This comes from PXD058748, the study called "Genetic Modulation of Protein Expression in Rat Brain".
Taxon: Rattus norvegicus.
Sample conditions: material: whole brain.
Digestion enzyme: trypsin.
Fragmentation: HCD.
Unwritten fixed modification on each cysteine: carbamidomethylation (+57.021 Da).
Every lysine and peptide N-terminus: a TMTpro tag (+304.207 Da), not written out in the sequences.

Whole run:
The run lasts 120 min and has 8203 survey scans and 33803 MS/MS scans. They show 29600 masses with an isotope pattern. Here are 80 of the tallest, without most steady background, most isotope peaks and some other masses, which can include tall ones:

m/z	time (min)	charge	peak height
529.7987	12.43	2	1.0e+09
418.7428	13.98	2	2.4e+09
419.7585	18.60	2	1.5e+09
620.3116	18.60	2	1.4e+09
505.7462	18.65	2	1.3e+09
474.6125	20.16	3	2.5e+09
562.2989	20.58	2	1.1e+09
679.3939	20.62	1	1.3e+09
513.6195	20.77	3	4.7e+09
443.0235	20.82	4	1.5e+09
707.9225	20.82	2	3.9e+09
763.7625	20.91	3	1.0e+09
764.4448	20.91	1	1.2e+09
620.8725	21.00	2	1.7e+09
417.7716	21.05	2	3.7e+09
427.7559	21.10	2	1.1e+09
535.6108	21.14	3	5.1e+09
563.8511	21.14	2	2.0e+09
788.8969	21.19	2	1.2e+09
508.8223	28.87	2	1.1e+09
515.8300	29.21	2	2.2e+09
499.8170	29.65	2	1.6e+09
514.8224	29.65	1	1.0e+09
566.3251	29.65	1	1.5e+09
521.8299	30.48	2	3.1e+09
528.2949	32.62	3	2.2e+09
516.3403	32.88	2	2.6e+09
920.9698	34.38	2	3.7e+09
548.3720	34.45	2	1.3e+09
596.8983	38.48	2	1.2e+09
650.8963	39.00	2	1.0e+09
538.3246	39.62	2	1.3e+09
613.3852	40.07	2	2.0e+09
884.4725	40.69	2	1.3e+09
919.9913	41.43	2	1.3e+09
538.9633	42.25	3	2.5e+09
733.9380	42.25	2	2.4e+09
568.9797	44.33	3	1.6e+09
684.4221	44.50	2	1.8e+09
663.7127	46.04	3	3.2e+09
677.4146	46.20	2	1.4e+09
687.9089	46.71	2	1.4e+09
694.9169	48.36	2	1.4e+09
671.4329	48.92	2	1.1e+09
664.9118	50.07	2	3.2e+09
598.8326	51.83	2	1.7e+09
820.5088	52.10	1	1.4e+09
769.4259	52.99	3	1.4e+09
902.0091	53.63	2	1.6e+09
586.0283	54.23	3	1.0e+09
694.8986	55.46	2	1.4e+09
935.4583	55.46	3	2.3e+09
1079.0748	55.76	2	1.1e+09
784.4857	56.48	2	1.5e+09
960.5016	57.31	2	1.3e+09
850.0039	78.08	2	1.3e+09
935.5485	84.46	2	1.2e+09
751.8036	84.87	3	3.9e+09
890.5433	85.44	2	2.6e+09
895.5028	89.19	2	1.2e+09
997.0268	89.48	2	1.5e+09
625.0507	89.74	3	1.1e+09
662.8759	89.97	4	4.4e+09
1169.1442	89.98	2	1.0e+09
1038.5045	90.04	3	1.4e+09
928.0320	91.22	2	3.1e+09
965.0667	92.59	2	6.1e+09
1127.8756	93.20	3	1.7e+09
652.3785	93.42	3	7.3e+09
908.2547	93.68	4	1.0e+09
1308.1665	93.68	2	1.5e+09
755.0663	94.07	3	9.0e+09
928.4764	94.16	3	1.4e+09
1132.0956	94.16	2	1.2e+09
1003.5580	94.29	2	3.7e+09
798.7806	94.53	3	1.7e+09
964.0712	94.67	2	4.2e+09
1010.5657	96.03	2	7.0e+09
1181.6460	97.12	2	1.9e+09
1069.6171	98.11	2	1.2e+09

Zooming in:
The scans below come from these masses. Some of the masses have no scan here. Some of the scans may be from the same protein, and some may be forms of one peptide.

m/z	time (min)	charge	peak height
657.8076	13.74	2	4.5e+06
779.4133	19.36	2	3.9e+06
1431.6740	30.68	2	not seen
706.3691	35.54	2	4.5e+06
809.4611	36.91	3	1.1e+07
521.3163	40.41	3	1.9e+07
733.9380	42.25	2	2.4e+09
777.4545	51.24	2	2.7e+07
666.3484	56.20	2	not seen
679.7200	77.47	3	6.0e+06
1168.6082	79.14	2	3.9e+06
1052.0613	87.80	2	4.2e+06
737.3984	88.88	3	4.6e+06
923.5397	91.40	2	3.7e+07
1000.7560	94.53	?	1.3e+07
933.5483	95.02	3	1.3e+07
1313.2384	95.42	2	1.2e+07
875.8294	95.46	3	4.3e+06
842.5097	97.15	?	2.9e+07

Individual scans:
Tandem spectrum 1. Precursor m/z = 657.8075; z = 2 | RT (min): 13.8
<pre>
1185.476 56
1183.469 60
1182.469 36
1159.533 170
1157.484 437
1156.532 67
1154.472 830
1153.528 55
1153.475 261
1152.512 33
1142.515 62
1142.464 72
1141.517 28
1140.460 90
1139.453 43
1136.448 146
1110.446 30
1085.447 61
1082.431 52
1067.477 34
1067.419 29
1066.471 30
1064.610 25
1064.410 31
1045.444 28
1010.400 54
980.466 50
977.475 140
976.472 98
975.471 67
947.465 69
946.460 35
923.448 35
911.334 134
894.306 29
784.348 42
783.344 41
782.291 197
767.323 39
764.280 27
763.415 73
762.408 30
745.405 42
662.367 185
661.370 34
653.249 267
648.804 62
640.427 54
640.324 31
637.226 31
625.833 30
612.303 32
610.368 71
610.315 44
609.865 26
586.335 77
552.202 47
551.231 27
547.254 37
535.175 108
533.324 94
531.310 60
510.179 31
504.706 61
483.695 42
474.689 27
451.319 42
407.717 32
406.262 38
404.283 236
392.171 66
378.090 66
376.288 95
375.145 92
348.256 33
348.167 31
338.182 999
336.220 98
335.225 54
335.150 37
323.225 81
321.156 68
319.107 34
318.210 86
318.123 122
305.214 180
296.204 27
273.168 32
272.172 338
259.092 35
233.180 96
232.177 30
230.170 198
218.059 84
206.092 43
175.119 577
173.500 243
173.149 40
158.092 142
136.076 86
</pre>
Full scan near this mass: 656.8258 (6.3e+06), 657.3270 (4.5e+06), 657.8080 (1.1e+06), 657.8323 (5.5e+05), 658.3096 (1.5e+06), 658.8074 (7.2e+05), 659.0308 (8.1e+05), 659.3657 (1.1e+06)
Assignment: VEETCGCR [99%]
Marked peaks: 158.092 (y1-NH3), 175.119 (y1), 305.214 (tag ion), 318.123 (y2-NH3), 319.107 (int TCG), 335.150 (y2), 375.145 (y3-NH3), 376.288 (a1), 378.090 (int CGC), 392.171 (y3), 404.283 (b1), 533.324 (b2), 535.175 (y4-NH3), 552.202 (y4), 648.804 (p-H2O++), 653.249 (y5), 662.367 (b3), 745.405 (b4-H2O), 763.415 (b4), 764.280 (y6-H2O), 782.291 (y6), 894.306 (y7-NH3), 911.334 (y7), 923.448 (b5), 980.466 (b6)

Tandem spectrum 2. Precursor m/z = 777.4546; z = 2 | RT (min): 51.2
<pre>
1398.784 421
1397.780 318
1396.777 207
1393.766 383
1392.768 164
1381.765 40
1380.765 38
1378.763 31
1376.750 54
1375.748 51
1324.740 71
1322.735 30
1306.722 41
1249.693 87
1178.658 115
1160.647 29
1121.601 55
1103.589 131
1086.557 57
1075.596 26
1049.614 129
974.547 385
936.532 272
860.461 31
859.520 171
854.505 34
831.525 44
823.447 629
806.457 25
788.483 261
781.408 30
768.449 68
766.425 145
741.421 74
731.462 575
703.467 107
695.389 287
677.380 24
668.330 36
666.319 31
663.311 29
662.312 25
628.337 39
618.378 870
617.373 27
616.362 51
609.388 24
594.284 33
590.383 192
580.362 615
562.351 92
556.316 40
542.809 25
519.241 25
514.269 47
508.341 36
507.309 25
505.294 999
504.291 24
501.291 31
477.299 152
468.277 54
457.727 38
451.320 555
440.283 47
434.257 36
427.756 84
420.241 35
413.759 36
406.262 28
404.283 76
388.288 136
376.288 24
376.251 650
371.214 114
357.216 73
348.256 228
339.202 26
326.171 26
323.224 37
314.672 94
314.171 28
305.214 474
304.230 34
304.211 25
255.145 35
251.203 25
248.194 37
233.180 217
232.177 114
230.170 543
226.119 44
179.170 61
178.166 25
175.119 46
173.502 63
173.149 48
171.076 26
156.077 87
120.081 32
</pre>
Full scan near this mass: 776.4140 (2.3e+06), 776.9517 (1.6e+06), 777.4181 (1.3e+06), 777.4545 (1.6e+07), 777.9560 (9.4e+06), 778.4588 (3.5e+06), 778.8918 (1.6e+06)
Assignment: AELLGADEK [99%]
Marked peaks: 305.214 (tag ion), 348.256 (a1), 376.251 (b1), 451.320 (y1), 477.299 (a2), 505.294 (b2), 562.351 (y2-H2O), 580.362 (y2), 590.383 (a3), 618.378 (b3), 677.380 (y3-H2O), 695.389 (y3), 703.467 (a4), 731.462 (b4), 766.425 (y4), 768.449 (p-H2O++), 788.483 (b5), 823.447 (y5), 831.525 (a6), 859.520 (b6), 936.532 (y6), 974.547 (b7), 1049.614 (y7), 1075.596 (a8), 1103.589 (b8), 1160.647 (y8-H2O), 1178.658 (y8)

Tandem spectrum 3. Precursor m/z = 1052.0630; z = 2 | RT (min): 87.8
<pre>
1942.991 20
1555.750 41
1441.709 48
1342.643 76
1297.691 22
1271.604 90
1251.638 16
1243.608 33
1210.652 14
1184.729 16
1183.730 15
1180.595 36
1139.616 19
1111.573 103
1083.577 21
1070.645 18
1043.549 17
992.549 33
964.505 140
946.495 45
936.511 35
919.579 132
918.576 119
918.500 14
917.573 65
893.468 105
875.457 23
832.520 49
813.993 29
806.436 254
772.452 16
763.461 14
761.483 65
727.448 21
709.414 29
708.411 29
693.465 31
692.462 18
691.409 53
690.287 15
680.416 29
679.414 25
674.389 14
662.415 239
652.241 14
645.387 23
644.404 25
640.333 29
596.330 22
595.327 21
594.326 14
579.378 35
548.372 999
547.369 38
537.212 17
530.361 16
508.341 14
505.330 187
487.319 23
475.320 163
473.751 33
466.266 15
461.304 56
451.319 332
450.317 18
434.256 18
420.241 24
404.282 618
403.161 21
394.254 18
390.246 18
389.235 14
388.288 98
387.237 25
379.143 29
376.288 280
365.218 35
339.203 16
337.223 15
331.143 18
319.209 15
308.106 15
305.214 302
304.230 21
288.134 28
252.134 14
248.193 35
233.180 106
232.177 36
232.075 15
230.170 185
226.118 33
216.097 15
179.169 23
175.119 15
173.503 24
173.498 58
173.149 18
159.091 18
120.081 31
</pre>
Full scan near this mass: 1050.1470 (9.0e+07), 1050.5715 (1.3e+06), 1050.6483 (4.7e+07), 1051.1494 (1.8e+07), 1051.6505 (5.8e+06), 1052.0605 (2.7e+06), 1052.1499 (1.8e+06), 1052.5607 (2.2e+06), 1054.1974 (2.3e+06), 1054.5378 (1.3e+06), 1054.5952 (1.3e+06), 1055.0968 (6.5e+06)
Assignment: VTWDSAFCAVNPK [99%]
Marked peaks: 120.081 (immonium F), 159.091 (immonium W), 232.075 (int CA), 288.134 (int TW), 305.214 (tag ion), 308.106 (int FC), 331.143 (int CAV), 376.288 (a1), 379.143 (int AFC), 403.161 (int TWD), 404.282 (b1), 451.319 (y1), 487.319 (b2-H2O), 505.330 (b2), 530.361 (y2-H2O), 548.372 (y2), 644.404 (y3-H2O), 645.387 (y3-NH3), 662.415 (y3), 691.409 (b3), 761.483 (y4), 806.436 (b4), 832.520 (y5), 875.457 (b5-H2O), 893.468 (b5), 936.511 (a6), 946.495 (b6-H2O), 964.505 (b6), 992.549 (y6), 1043.549 (p-NH3++), 1083.577 (a7), 1111.573 (b7), 1139.616 (y7), 1210.652 (y8), 1243.608 (a8), 1271.604 (b8), 1297.691 (y9), 1342.643 (b9), 1441.709 (b10), 1555.750 (b11)

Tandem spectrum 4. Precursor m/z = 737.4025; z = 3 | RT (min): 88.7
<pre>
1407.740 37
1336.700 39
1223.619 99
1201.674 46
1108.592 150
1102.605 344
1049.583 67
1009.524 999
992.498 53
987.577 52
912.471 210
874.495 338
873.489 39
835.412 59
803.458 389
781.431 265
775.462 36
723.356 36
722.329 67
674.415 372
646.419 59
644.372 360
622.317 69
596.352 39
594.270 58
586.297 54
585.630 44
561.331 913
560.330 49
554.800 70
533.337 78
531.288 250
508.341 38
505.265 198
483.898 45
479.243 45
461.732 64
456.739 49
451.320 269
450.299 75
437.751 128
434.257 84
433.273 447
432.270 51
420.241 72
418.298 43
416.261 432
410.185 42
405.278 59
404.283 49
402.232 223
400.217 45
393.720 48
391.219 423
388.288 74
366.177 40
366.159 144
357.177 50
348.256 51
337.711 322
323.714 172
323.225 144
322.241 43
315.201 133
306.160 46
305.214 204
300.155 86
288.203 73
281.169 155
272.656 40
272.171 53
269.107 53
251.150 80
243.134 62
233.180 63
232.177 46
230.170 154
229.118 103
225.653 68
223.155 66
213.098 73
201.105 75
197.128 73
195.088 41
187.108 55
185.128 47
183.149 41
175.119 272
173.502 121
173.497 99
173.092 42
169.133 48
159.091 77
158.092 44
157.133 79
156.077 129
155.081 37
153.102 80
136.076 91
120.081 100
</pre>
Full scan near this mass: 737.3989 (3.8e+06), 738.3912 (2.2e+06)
Assignment: QQIEALDVPMHLDQLR [99%]
Marked peaks: 157.133 (int AL-CO), 158.092 (y1-NH3), 169.133 (int VP-CO), 175.119 (y1), 185.128 (int AL), 197.128 (int VP), 223.155 (int HL-CO), 229.118 (int LD), 243.134 (int IE), 251.150 (int HL), 269.107 (int MH), 288.203 (y2), 300.155 (int ALD), 305.214 (tag ion), 357.177 (int LDQ), 366.159 (int PMH), 366.177 (int HLD), 391.219 (y6++), 405.278 (a1), 416.261 (y3), 433.273 (b1), 456.739 (y7++), 479.243 (int PMHL), 505.265 (y8++), 531.288 (y4), 533.337 (a2), 554.800 (y9++), 561.331 (b2), 594.270 (int PMHLD), 644.372 (y5), 646.419 (a3), 674.415 (b3), 722.329 (int PMHLDQ), 775.462 (a4), 781.431 (y6), 803.458 (b4), 874.495 (b5), 912.471 (y7), 987.577 (b6), 992.498 (y8-NH3), 1009.524 (y8), 1102.605 (b7), 1108.592 (y9), 1201.674 (b8), 1223.619 (y10), 1336.700 (y11), 1407.740 (y12)

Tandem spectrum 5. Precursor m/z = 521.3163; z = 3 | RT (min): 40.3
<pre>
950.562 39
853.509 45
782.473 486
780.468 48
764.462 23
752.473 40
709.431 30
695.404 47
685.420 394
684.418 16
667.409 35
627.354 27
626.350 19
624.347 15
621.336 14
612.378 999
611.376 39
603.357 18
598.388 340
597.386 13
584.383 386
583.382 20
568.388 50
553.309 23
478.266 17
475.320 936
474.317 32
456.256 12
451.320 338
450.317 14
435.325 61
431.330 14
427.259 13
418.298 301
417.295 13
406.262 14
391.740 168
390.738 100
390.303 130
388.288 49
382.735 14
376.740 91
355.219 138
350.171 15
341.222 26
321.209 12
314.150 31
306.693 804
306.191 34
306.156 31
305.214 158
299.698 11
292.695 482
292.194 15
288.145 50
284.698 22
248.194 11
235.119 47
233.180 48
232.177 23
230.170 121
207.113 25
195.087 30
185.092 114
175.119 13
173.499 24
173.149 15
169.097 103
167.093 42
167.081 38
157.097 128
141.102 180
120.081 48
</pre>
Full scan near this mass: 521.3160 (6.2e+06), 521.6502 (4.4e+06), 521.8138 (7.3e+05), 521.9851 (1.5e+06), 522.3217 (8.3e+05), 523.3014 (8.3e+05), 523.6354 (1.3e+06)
Assignment: IGHPAPSFK [99%]
Marked peaks: 120.081 (immonium F), 141.102 (int PA-CO), 157.097 (int PS-CO), 167.081 (int PS-H2O), 167.093 (int GH-CO), 169.097 (int PA), 185.092 (int PS), 195.087 (int GH), 235.119 (int HP), 299.698 (y2++), 305.214 (tag ion), 306.156 (int HPA), 306.693 (b3++), 355.219 (b4++), 382.735 (y4-H2O++), 390.303 (a1), 390.738 (b5++), 391.740 (y4++), 418.298 (b1), 427.259 (y5++), 451.320 (y1), 475.320 (b2), 584.383 (a3), 598.388 (y2), 612.378 (b3), 667.409 (y3-H2O), 685.420 (y3), 709.431 (b4), 752.473 (a5), 764.462 (y4-H2O), 780.468 (b5), 782.473 (y4), 853.509 (y5), 950.562 (y6)

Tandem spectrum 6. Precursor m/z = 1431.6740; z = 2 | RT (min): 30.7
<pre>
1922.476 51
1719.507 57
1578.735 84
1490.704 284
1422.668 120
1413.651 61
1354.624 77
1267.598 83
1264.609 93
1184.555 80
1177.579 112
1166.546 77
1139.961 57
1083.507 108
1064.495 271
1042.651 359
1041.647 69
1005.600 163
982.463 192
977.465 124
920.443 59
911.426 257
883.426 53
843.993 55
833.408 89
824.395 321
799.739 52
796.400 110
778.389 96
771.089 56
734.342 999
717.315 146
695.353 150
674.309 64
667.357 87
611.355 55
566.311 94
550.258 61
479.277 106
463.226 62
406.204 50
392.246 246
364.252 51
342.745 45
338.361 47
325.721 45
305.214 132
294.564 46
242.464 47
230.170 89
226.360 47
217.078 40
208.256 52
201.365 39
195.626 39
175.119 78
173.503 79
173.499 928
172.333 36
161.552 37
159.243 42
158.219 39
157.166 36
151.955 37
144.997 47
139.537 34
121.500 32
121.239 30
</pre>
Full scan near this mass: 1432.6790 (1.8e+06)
Assignment: SSSEESATTTSPESISGSVPSSGSSGR [99%]
Marked peaks: 175.119 (y1), 305.214 (tag ion), 364.252 (a1), 392.246 (b1), 406.204 (y4), 463.226 (y5), 479.277 (b2), 550.258 (y6), 566.311 (b3), 667.357 (a4), 695.353 (b4), 717.315 (y8-NH3), 734.342 (y8), 796.400 (a5), 824.395 (b5), 833.408 (y9), 883.426 (a6), 911.426 (b6), 920.443 (y10), 977.465 (y11), 982.463 (b7), 1064.495 (y12), 1083.507 (b8), 1166.546 (b9-H2O), 1177.579 (y13), 1184.555 (b9), 1264.609 (y14), 1267.598 (b10-H2O), 1354.624 (b11-H2O), 1422.668 (p-H2O++), 1490.704 (y16)

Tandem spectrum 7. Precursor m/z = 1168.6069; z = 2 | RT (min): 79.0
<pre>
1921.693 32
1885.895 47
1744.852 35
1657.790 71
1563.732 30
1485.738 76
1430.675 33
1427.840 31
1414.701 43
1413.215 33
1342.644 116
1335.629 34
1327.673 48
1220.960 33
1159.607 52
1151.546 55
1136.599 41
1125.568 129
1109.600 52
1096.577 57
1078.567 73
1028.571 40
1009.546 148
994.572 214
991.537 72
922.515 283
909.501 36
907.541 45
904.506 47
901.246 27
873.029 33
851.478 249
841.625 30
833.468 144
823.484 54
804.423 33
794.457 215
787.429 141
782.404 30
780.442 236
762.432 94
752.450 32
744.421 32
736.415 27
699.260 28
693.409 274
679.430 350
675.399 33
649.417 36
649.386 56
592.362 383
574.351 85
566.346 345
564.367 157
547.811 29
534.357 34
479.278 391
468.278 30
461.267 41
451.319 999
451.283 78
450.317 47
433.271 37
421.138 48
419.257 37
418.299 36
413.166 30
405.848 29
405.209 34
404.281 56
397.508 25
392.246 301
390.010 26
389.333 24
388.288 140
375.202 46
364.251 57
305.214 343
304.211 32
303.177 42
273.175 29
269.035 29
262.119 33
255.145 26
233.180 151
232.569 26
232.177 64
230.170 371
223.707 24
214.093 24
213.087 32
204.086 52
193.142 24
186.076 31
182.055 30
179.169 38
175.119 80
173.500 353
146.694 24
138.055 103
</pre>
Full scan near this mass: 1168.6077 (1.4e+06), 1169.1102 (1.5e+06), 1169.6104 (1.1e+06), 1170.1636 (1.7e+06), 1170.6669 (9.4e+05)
Assignment: SSITSAASSMDSLDIDK [99%]
Marked peaks: 305.214 (tag ion), 364.251 (a1), 392.246 (b1), 421.138 (int SSMD), 451.283 (a2), 451.319 (y1), 461.267 (b2-H2O), 479.278 (b2), 564.367 (a3), 566.346 (y2), 574.351 (b3-H2O), 592.362 (b3), 675.399 (b4-H2O), 679.430 (y3), 693.409 (b4), 752.450 (a5), 762.432 (b5-H2O), 780.442 (b5), 794.457 (y4), 823.484 (a6), 833.468 (b6-H2O), 851.478 (b6), 904.506 (b7-H2O), 907.541 (y5), 922.515 (b7), 991.537 (b8-H2O), 994.572 (y6), 1009.546 (b8), 1078.567 (b9-H2O), 1096.577 (b9), 1109.600 (y7), 1159.607 (p-H2O++), 1327.673 (y9), 1342.644 (b11), 1414.701 (y10), 1485.738 (y11), 1657.790 (b14), 1744.852 (y14), 1885.895 (b16)

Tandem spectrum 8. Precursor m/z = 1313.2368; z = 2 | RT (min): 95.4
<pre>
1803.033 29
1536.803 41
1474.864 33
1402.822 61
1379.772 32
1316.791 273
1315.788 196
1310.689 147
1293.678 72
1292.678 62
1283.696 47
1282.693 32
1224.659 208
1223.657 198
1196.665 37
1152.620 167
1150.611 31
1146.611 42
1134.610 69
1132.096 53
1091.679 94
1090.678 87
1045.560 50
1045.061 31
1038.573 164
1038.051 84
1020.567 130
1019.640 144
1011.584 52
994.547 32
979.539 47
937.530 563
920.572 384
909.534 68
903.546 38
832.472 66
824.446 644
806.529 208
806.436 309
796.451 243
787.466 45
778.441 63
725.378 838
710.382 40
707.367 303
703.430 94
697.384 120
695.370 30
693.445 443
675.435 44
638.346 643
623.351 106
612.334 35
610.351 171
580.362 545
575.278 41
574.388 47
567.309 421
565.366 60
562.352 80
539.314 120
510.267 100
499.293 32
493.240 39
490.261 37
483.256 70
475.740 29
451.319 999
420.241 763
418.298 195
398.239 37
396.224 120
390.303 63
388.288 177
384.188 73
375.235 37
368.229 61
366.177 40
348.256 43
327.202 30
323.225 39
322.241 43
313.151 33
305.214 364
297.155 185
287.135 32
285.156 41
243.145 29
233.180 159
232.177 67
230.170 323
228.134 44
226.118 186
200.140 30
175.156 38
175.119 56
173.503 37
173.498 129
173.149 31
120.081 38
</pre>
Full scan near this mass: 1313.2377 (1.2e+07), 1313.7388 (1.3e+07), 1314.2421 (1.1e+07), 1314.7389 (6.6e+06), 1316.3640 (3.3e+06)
Assignment: DFASVLTNASPQAVNLLEK [99%]
Marked peaks: 120.081 (immonium F), 200.140 (int NL-CO), 226.118 (int PQ), 228.134 (int NL), 285.156 (int AVN), 287.135 (int TNA), 297.155 (int PQA), 305.214 (tag ion), 313.151 (int SPQ), 327.202 (int VNL), 384.188 (int ASPQ), 396.224 (int PQAV), 398.239 (int AVNL), 420.241 (b1), 451.319 (y1), 510.267 (int PQAVN), 539.314 (a2), 562.352 (y2-H2O), 567.309 (b2), 580.362 (y2), 610.351 (a3), 623.351 (int PQAVNL), 638.346 (b3), 675.435 (y3-H2O), 693.445 (y3), 697.384 (a4), 707.367 (b4-H2O), 725.378 (b4), 796.451 (a5), 806.436 (b5-H2O), 806.529 (y4), 824.446 (b5), 903.546 (y5-NH3), 909.534 (a6), 920.572 (y5), 937.530 (b6), 1019.640 (y6), 1020.567 (b7-H2O), 1038.573 (b7), 1090.678 (y7), 1091.679 (y7 M+1), 1134.610 (b8-H2O), 1152.620 (b8), 1223.657 (b9), 1224.659 (b9 M+1), 1282.693 (a10), 1283.696 (a10 M+1), 1292.678 (b10-H2O), 1293.678 (b10-H2O M+1), 1310.689 (b10), 1315.788 (y9), 1316.791 (y9 M+1), 1402.822 (y10)

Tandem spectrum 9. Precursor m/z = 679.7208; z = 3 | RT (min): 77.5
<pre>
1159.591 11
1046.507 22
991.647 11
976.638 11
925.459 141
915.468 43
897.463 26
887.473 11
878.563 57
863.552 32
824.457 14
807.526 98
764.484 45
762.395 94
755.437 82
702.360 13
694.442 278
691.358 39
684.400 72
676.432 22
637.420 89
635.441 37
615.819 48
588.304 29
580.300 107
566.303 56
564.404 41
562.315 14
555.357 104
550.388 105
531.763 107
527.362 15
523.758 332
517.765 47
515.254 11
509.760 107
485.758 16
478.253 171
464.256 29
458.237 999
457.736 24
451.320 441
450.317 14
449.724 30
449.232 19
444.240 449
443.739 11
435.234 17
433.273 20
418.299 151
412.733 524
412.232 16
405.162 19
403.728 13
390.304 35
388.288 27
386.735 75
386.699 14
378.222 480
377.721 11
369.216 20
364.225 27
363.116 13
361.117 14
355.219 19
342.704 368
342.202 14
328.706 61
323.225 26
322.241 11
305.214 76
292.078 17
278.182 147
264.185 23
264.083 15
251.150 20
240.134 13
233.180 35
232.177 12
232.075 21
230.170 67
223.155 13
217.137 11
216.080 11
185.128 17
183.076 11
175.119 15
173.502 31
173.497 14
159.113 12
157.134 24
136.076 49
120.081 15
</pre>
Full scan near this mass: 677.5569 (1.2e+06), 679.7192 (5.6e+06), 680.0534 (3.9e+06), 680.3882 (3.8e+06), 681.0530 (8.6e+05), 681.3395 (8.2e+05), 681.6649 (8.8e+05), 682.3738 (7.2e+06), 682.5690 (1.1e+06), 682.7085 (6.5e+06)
Assignment: IHEACMLALGSVK [99%]
Marked peaks: 157.134 (int LA-CO), 185.128 (int LA), 232.075 (int AC), 264.083 (int CM-CO), 278.182 (b2++), 292.078 (int CM), 305.214 (tag ion), 342.704 (b3++), 361.117 (int EAC), 363.116 (int ACM), 369.216 (b4-H2O++), 378.222 (b4++), 390.304 (a1), 405.162 (int CML), 418.299 (b1), 449.232 (b5-H2O++), 451.320 (y1), 458.237 (b5++), 523.758 (b6++), 527.362 (a2), 550.388 (y2), 555.357 (b2), 580.300 (b7++), 615.819 (b8++), 637.420 (y3), 676.432 (y4-H2O), 684.400 (b3), 694.442 (y4), 755.437 (b4), 807.526 (y5), 878.563 (y6), 887.473 (a5), 897.463 (b5-H2O), 915.468 (b5), 991.647 (y7), 1046.507 (b6), 1159.591 (b7)

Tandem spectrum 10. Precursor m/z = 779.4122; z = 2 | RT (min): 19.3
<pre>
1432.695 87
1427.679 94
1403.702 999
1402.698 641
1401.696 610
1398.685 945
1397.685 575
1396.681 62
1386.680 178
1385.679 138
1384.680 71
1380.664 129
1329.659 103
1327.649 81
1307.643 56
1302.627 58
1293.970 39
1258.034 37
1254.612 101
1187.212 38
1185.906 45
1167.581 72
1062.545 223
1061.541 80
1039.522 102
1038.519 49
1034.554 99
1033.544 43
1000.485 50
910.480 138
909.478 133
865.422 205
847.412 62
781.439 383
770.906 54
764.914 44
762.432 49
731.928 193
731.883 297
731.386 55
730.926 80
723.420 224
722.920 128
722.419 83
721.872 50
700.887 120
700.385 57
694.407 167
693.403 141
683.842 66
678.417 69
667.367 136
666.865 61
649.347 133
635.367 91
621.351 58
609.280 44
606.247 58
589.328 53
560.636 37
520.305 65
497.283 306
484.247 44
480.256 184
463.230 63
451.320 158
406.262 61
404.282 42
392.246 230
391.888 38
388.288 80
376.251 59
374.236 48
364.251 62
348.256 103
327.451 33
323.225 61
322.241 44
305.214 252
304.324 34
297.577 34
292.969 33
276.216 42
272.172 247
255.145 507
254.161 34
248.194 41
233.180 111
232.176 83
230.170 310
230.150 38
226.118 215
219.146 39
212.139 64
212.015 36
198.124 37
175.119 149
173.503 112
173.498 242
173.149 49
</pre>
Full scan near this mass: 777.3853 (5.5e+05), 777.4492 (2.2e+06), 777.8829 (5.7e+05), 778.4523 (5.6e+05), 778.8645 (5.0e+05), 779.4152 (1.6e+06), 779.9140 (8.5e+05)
Assignment: SQEESPVPQPR [99%]
Marked peaks: 175.119 (y1), 254.161 (y2-H2O), 255.145 (y2-NH3), 272.172 (y2), 305.214 (tag ion), 364.251 (a1), 392.246 (b1), 480.256 (y4-NH3), 497.283 (y4), 520.305 (b2), 621.351 (a3), 649.347 (b3), 693.403 (y6), 762.432 (y7-H2O), 770.906 (p-NH3++), 847.412 (b5-H2O), 865.422 (b5), 909.478 (y8), 910.480 (y8 M+1), 1033.544 (a7), 1038.519 (y9), 1061.541 (b7)

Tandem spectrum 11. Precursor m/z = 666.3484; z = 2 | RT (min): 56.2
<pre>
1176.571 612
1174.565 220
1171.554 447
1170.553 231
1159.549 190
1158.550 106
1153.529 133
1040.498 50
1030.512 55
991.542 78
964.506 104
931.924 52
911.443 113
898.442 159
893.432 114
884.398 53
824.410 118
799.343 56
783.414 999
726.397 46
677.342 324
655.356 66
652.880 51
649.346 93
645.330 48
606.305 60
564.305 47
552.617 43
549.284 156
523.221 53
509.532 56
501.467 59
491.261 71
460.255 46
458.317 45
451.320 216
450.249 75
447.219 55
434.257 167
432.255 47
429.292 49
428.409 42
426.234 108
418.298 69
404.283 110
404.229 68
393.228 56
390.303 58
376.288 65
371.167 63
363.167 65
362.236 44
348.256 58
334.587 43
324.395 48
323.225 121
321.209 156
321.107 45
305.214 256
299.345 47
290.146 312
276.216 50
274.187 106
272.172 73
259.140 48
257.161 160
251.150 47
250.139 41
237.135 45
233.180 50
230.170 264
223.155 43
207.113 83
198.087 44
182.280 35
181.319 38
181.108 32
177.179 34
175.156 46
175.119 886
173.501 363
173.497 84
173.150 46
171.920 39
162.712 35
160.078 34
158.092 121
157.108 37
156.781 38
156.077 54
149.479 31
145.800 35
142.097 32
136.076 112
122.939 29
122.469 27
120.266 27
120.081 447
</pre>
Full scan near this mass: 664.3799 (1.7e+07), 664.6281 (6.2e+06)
Assignment: EDGAFSFVR [99%]
Marked peaks: 120.081 (immonium F), 157.108 (y1-H2O), 158.092 (y1-NH3), 175.119 (y1), 257.161 (y2-NH3), 274.187 (y2), 305.214 (tag ion), 363.167 (int GAFS), 404.229 (y3-NH3), 434.257 (b1), 491.261 (y4-NH3), 549.284 (b2), 606.305 (b3), 649.346 (a4), 655.356 (y5), 677.342 (b4), 726.397 (y6), 783.414 (y7), 824.410 (b5), 893.432 (b6-H2O), 898.442 (y8), 911.443 (b6), 1040.498 (b7-H2O)

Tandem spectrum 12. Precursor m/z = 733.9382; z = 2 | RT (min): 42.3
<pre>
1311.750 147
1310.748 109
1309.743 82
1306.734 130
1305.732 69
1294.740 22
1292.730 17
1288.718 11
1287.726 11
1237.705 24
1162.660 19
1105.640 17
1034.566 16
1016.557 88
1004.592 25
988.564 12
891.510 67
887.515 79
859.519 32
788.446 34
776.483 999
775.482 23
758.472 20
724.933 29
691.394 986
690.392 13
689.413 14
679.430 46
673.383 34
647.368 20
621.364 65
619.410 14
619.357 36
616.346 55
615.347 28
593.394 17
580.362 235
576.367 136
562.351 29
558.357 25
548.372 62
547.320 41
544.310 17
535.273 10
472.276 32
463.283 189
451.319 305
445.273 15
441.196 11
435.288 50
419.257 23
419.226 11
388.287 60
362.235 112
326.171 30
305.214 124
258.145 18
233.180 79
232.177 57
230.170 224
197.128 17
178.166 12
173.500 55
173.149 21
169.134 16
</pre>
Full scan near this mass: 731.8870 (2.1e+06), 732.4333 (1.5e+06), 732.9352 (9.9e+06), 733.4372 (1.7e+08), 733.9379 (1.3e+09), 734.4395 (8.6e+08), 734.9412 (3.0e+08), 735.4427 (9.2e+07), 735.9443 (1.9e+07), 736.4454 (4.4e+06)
Assignment: GTLDPVEK [99%]
Marked peaks: 169.134 (int PV-CO), 197.128 (int PV), 305.214 (tag ion), 326.171 (int LDP), 362.235 (b1), 435.288 (a2), 441.196 (int DPVE), 445.273 (b2-H2O), 451.319 (y1), 463.283 (b2), 548.372 (a3), 558.357 (b3-H2O), 562.351 (y2-H2O), 576.367 (b3), 580.362 (y2), 673.383 (b4-H2O), 679.430 (y3), 691.394 (b4), 724.933 (p-H2O++), 758.472 (y4-H2O), 776.483 (y4), 788.446 (b5), 859.519 (a6), 887.515 (b6), 891.510 (y5), 988.564 (a7), 1004.592 (y6), 1016.557 (b7), 1105.640 (y7)

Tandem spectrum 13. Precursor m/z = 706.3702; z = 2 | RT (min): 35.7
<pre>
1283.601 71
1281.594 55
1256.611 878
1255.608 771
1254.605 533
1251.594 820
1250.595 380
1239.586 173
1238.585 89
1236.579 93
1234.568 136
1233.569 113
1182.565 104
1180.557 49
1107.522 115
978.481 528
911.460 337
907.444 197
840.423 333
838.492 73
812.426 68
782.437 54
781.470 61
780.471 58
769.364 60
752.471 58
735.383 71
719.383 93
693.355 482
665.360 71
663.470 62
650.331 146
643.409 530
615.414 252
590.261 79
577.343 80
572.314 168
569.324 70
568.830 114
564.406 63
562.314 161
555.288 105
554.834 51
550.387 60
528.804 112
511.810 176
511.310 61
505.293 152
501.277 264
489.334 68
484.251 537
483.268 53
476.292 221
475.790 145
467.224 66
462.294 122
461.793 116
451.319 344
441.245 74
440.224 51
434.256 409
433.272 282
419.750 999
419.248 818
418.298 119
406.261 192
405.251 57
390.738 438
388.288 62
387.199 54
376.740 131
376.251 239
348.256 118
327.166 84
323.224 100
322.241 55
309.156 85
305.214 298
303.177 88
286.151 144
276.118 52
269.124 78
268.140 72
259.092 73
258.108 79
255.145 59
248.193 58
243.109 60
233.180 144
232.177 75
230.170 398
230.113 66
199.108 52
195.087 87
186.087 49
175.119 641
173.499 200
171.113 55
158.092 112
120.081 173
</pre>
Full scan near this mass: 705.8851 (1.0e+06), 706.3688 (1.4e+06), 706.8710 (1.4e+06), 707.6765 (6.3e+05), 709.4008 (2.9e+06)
Assignment: EAGMFAPTQR [99%]
Marked peaks: 120.081 (immonium F), 158.092 (y1-NH3), 175.119 (y1), 286.151 (y2-NH3), 303.177 (y2), 305.214 (tag ion), 309.156 (int PTQ-H2O), 327.166 (int PTQ), 387.199 (y3-NH3), 406.261 (a1), 434.256 (b1), 483.268 (y4-H2O), 484.251 (y4-NH3), 501.277 (y4), 505.293 (b2), 555.288 (y5-NH3), 562.314 (b3), 572.314 (y5), 665.360 (a4), 693.355 (b4), 719.383 (y6), 812.426 (a5), 840.423 (b5), 907.444 (y8), 911.460 (b6), 978.481 (y9)

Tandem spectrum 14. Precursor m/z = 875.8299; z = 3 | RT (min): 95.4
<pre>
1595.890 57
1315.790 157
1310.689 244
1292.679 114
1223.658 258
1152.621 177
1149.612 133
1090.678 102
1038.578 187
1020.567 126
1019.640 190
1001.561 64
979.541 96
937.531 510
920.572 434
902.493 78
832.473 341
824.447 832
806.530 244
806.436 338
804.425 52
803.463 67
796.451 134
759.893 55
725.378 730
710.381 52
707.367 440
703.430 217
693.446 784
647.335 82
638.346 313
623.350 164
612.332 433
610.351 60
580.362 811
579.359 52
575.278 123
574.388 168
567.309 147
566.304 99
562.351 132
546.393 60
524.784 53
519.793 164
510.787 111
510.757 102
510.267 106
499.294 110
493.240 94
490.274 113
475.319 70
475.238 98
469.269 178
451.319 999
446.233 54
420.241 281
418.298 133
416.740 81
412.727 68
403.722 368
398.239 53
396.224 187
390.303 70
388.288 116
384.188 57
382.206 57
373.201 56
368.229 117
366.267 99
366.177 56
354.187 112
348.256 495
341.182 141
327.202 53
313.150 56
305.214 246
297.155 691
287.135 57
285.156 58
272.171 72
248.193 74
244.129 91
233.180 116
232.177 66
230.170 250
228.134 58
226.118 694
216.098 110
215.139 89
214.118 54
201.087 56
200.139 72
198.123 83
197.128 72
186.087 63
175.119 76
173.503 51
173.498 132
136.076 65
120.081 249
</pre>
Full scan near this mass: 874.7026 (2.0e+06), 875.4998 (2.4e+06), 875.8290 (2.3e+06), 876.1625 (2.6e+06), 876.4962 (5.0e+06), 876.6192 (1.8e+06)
Same neutral mass as scan 8, at another charge and at about the same time. Shared peaks include scan 8's y1, y2, y3, y4, y5, y6, y7 and y9.
Assignment: DFASVLTNASPQAVNLLEK [99%]
Marked peaks: 120.081 (immonium F), 186.087 (int NA), 197.128 (int LT-H2O), 198.123 (int PQ-CO), 200.139 (int NL-CO), 214.118 (int VN), 215.139 (int LT), 216.098 (int TN), 226.118 (int PQ), 228.134 (int NL), 285.156 (int AVN), 287.135 (int TNA), 297.155 (int PQA), 305.214 (tag ion), 313.150 (int SPQ), 327.202 (int VNL), 384.188 (int ASPQ), 396.224 (int PQAV), 398.239 (int AVNL), 420.241 (b1), 451.319 (y1), 510.267 (int PQAVN), 562.351 (y2-H2O), 567.309 (b2), 580.362 (y2), 610.351 (a3), 623.350 (int PQAVNL), 638.346 (b3), 693.446 (y3), 707.367 (b4-H2O), 725.378 (b4), 796.451 (a5), 806.436 (b5-H2O), 806.530 (y4), 824.447 (b5), 920.572 (y5), 937.531 (b6), 1019.640 (y6), 1020.567 (b7-H2O), 1038.578 (b7), 1090.678 (y7), 1152.621 (b8), 1223.658 (b9), 1292.679 (b10-H2O), 1310.689 (b10), 1315.790 (y9)

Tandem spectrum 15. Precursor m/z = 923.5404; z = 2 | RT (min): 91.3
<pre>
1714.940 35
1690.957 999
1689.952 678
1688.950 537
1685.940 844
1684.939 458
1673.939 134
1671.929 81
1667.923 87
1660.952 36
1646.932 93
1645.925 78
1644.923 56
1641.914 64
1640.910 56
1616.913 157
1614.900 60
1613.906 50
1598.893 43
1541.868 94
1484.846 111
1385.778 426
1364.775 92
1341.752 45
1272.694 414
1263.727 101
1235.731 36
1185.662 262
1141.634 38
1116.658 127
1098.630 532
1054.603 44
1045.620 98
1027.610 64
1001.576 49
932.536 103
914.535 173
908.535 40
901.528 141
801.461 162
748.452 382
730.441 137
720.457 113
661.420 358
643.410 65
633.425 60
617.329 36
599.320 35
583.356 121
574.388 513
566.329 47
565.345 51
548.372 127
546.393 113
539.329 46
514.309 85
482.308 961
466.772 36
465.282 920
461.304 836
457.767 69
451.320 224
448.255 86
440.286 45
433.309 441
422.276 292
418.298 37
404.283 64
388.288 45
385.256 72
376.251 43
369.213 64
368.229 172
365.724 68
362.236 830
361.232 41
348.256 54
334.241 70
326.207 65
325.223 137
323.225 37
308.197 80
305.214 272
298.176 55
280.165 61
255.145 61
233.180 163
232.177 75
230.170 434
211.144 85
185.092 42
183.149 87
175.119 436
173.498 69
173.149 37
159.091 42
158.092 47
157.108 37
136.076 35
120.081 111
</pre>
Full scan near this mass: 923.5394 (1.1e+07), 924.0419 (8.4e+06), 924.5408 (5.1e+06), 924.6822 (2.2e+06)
Assignment: GVLSSPSLAFTPPIR [99%]
Marked peaks: 120.081 (immonium F), 157.108 (y1-H2O), 158.092 (y1-NH3), 175.119 (y1), 183.149 (int PI-CO), 185.092 (int SP), 211.144 (int PI), 280.165 (int PSL-H2O), 298.176 (int PSL), 305.214 (tag ion), 308.197 (int PPI), 334.241 (a1), 362.236 (b1), 368.229 (y3-NH3), 369.213 (int PSLA), 385.256 (y3), 433.309 (a2), 461.304 (b2), 465.282 (y4-NH3), 482.308 (y4), 546.393 (a3), 565.345 (y5-H2O), 566.329 (y5-NH3), 574.388 (b3), 583.356 (y5), 617.329 (int PSLAFT), 633.425 (a4), 643.410 (b4-H2O), 661.420 (b4), 720.457 (a5), 730.441 (b5-H2O), 748.452 (b5), 801.461 (y7), 932.536 (b7), 1001.576 (y9), 1027.610 (b8-H2O), 1045.620 (b8), 1098.630 (y10), 1116.658 (b9), 1185.662 (y11), 1235.731 (a10), 1263.727 (b10), 1272.694 (y12), 1364.775 (b11), 1385.778 (y13), 1484.846 (y14)

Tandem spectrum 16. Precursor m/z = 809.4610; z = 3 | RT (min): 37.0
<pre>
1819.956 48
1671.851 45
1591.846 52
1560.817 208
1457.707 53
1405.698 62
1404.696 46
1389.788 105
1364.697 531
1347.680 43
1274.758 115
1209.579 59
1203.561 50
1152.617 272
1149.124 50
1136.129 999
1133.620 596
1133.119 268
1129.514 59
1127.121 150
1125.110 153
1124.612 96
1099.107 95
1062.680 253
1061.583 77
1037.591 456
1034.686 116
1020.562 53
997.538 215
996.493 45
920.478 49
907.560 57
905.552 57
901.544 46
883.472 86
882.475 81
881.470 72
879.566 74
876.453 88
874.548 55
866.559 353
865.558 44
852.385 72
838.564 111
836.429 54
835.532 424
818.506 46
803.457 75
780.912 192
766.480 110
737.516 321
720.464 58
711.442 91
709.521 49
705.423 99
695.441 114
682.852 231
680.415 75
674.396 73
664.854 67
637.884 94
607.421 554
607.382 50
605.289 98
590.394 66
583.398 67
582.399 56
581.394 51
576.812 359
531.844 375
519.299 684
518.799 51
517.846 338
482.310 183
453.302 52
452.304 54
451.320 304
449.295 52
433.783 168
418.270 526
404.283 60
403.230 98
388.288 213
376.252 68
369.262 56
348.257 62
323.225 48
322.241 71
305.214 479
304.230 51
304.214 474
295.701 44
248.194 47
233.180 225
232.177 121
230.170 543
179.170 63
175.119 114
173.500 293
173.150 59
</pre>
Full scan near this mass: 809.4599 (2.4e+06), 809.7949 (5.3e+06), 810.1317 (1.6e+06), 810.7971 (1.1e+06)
Assignment: KEPVPDDSDLDRK [99%]
Marked peaks: 295.701 (y2-NH3++), 304.214 (y2++), 305.214 (tag ion), 369.262 (b1++), 418.270 (y4++), 433.783 (b2++), 451.320 (y1), 482.310 (b3++), 519.299 (y6++), 531.844 (b4++), 576.812 (y7++), 590.394 (y2-NH3), 607.421 (y2), 637.884 (b6++), 682.852 (y9++), 705.423 (y3-NH3), 709.521 (a1), 737.516 (b1), 780.912 (y11++), 803.457 (p-H2O+++), 818.506 (y4-NH3), 835.532 (y4), 836.429 (y12-H2O++), 838.564 (a2), 866.559 (b2), 1020.562 (y6-NH3), 1034.686 (a4), 1037.591 (y6), 1062.680 (b4), 1152.617 (y7), 1274.758 (b6), 1347.680 (y9-NH3), 1364.697 (y9), 1389.788 (b7), 1560.817 (y11), 1591.846 (b9), 1671.851 (y12-H2O), 1819.956 (b11)

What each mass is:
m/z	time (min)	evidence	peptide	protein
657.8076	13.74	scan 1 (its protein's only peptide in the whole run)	VEETCGCR	Vwf (rests on one peptide)
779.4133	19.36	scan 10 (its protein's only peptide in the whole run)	SQEESPVPQPR	Tjp2 (rests on one peptide)
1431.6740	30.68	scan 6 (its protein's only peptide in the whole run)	SSSEESATTTSPESISGSVPSSGSSGR	Rad23a (rests on one peptide)
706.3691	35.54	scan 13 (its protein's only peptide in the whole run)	EAGMFAPTQR	Pcyt1a (rests on one peptide)
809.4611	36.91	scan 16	KEPVPDDSDLDRK	Dync1i1
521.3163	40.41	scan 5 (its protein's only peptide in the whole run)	IGHPAPSFK	Prdx1 (rests on one peptide)
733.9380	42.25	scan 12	GTLDPVEK	Hspa8
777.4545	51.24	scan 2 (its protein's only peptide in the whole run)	AELLGADEK	Slc29a2 (rests on one peptide)
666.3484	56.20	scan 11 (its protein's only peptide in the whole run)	EDGAFSFVR	Snx17 (rests on one peptide)
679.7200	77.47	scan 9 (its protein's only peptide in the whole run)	IHEACMLALGSVK	Ipo9 (rests on one peptide)
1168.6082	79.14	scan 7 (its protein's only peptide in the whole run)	SSITSAASSMDSLDIDK	Raph1 (rests on one peptide)
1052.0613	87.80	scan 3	VTWDSAFCAVNPK	Coro6
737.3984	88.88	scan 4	QQIEALDVPMHLDQLR	Apob
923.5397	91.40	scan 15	GVLSSPSLAFTPPIR	Nup35
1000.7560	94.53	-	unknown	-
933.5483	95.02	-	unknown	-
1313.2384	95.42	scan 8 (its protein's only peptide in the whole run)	DFASVLTNASPQAVNLLEK	Mapk12 (rests on one peptide)
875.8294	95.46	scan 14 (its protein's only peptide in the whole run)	DFASVLTNASPQAVNLLEK	Mapk12 (rests on one peptide)
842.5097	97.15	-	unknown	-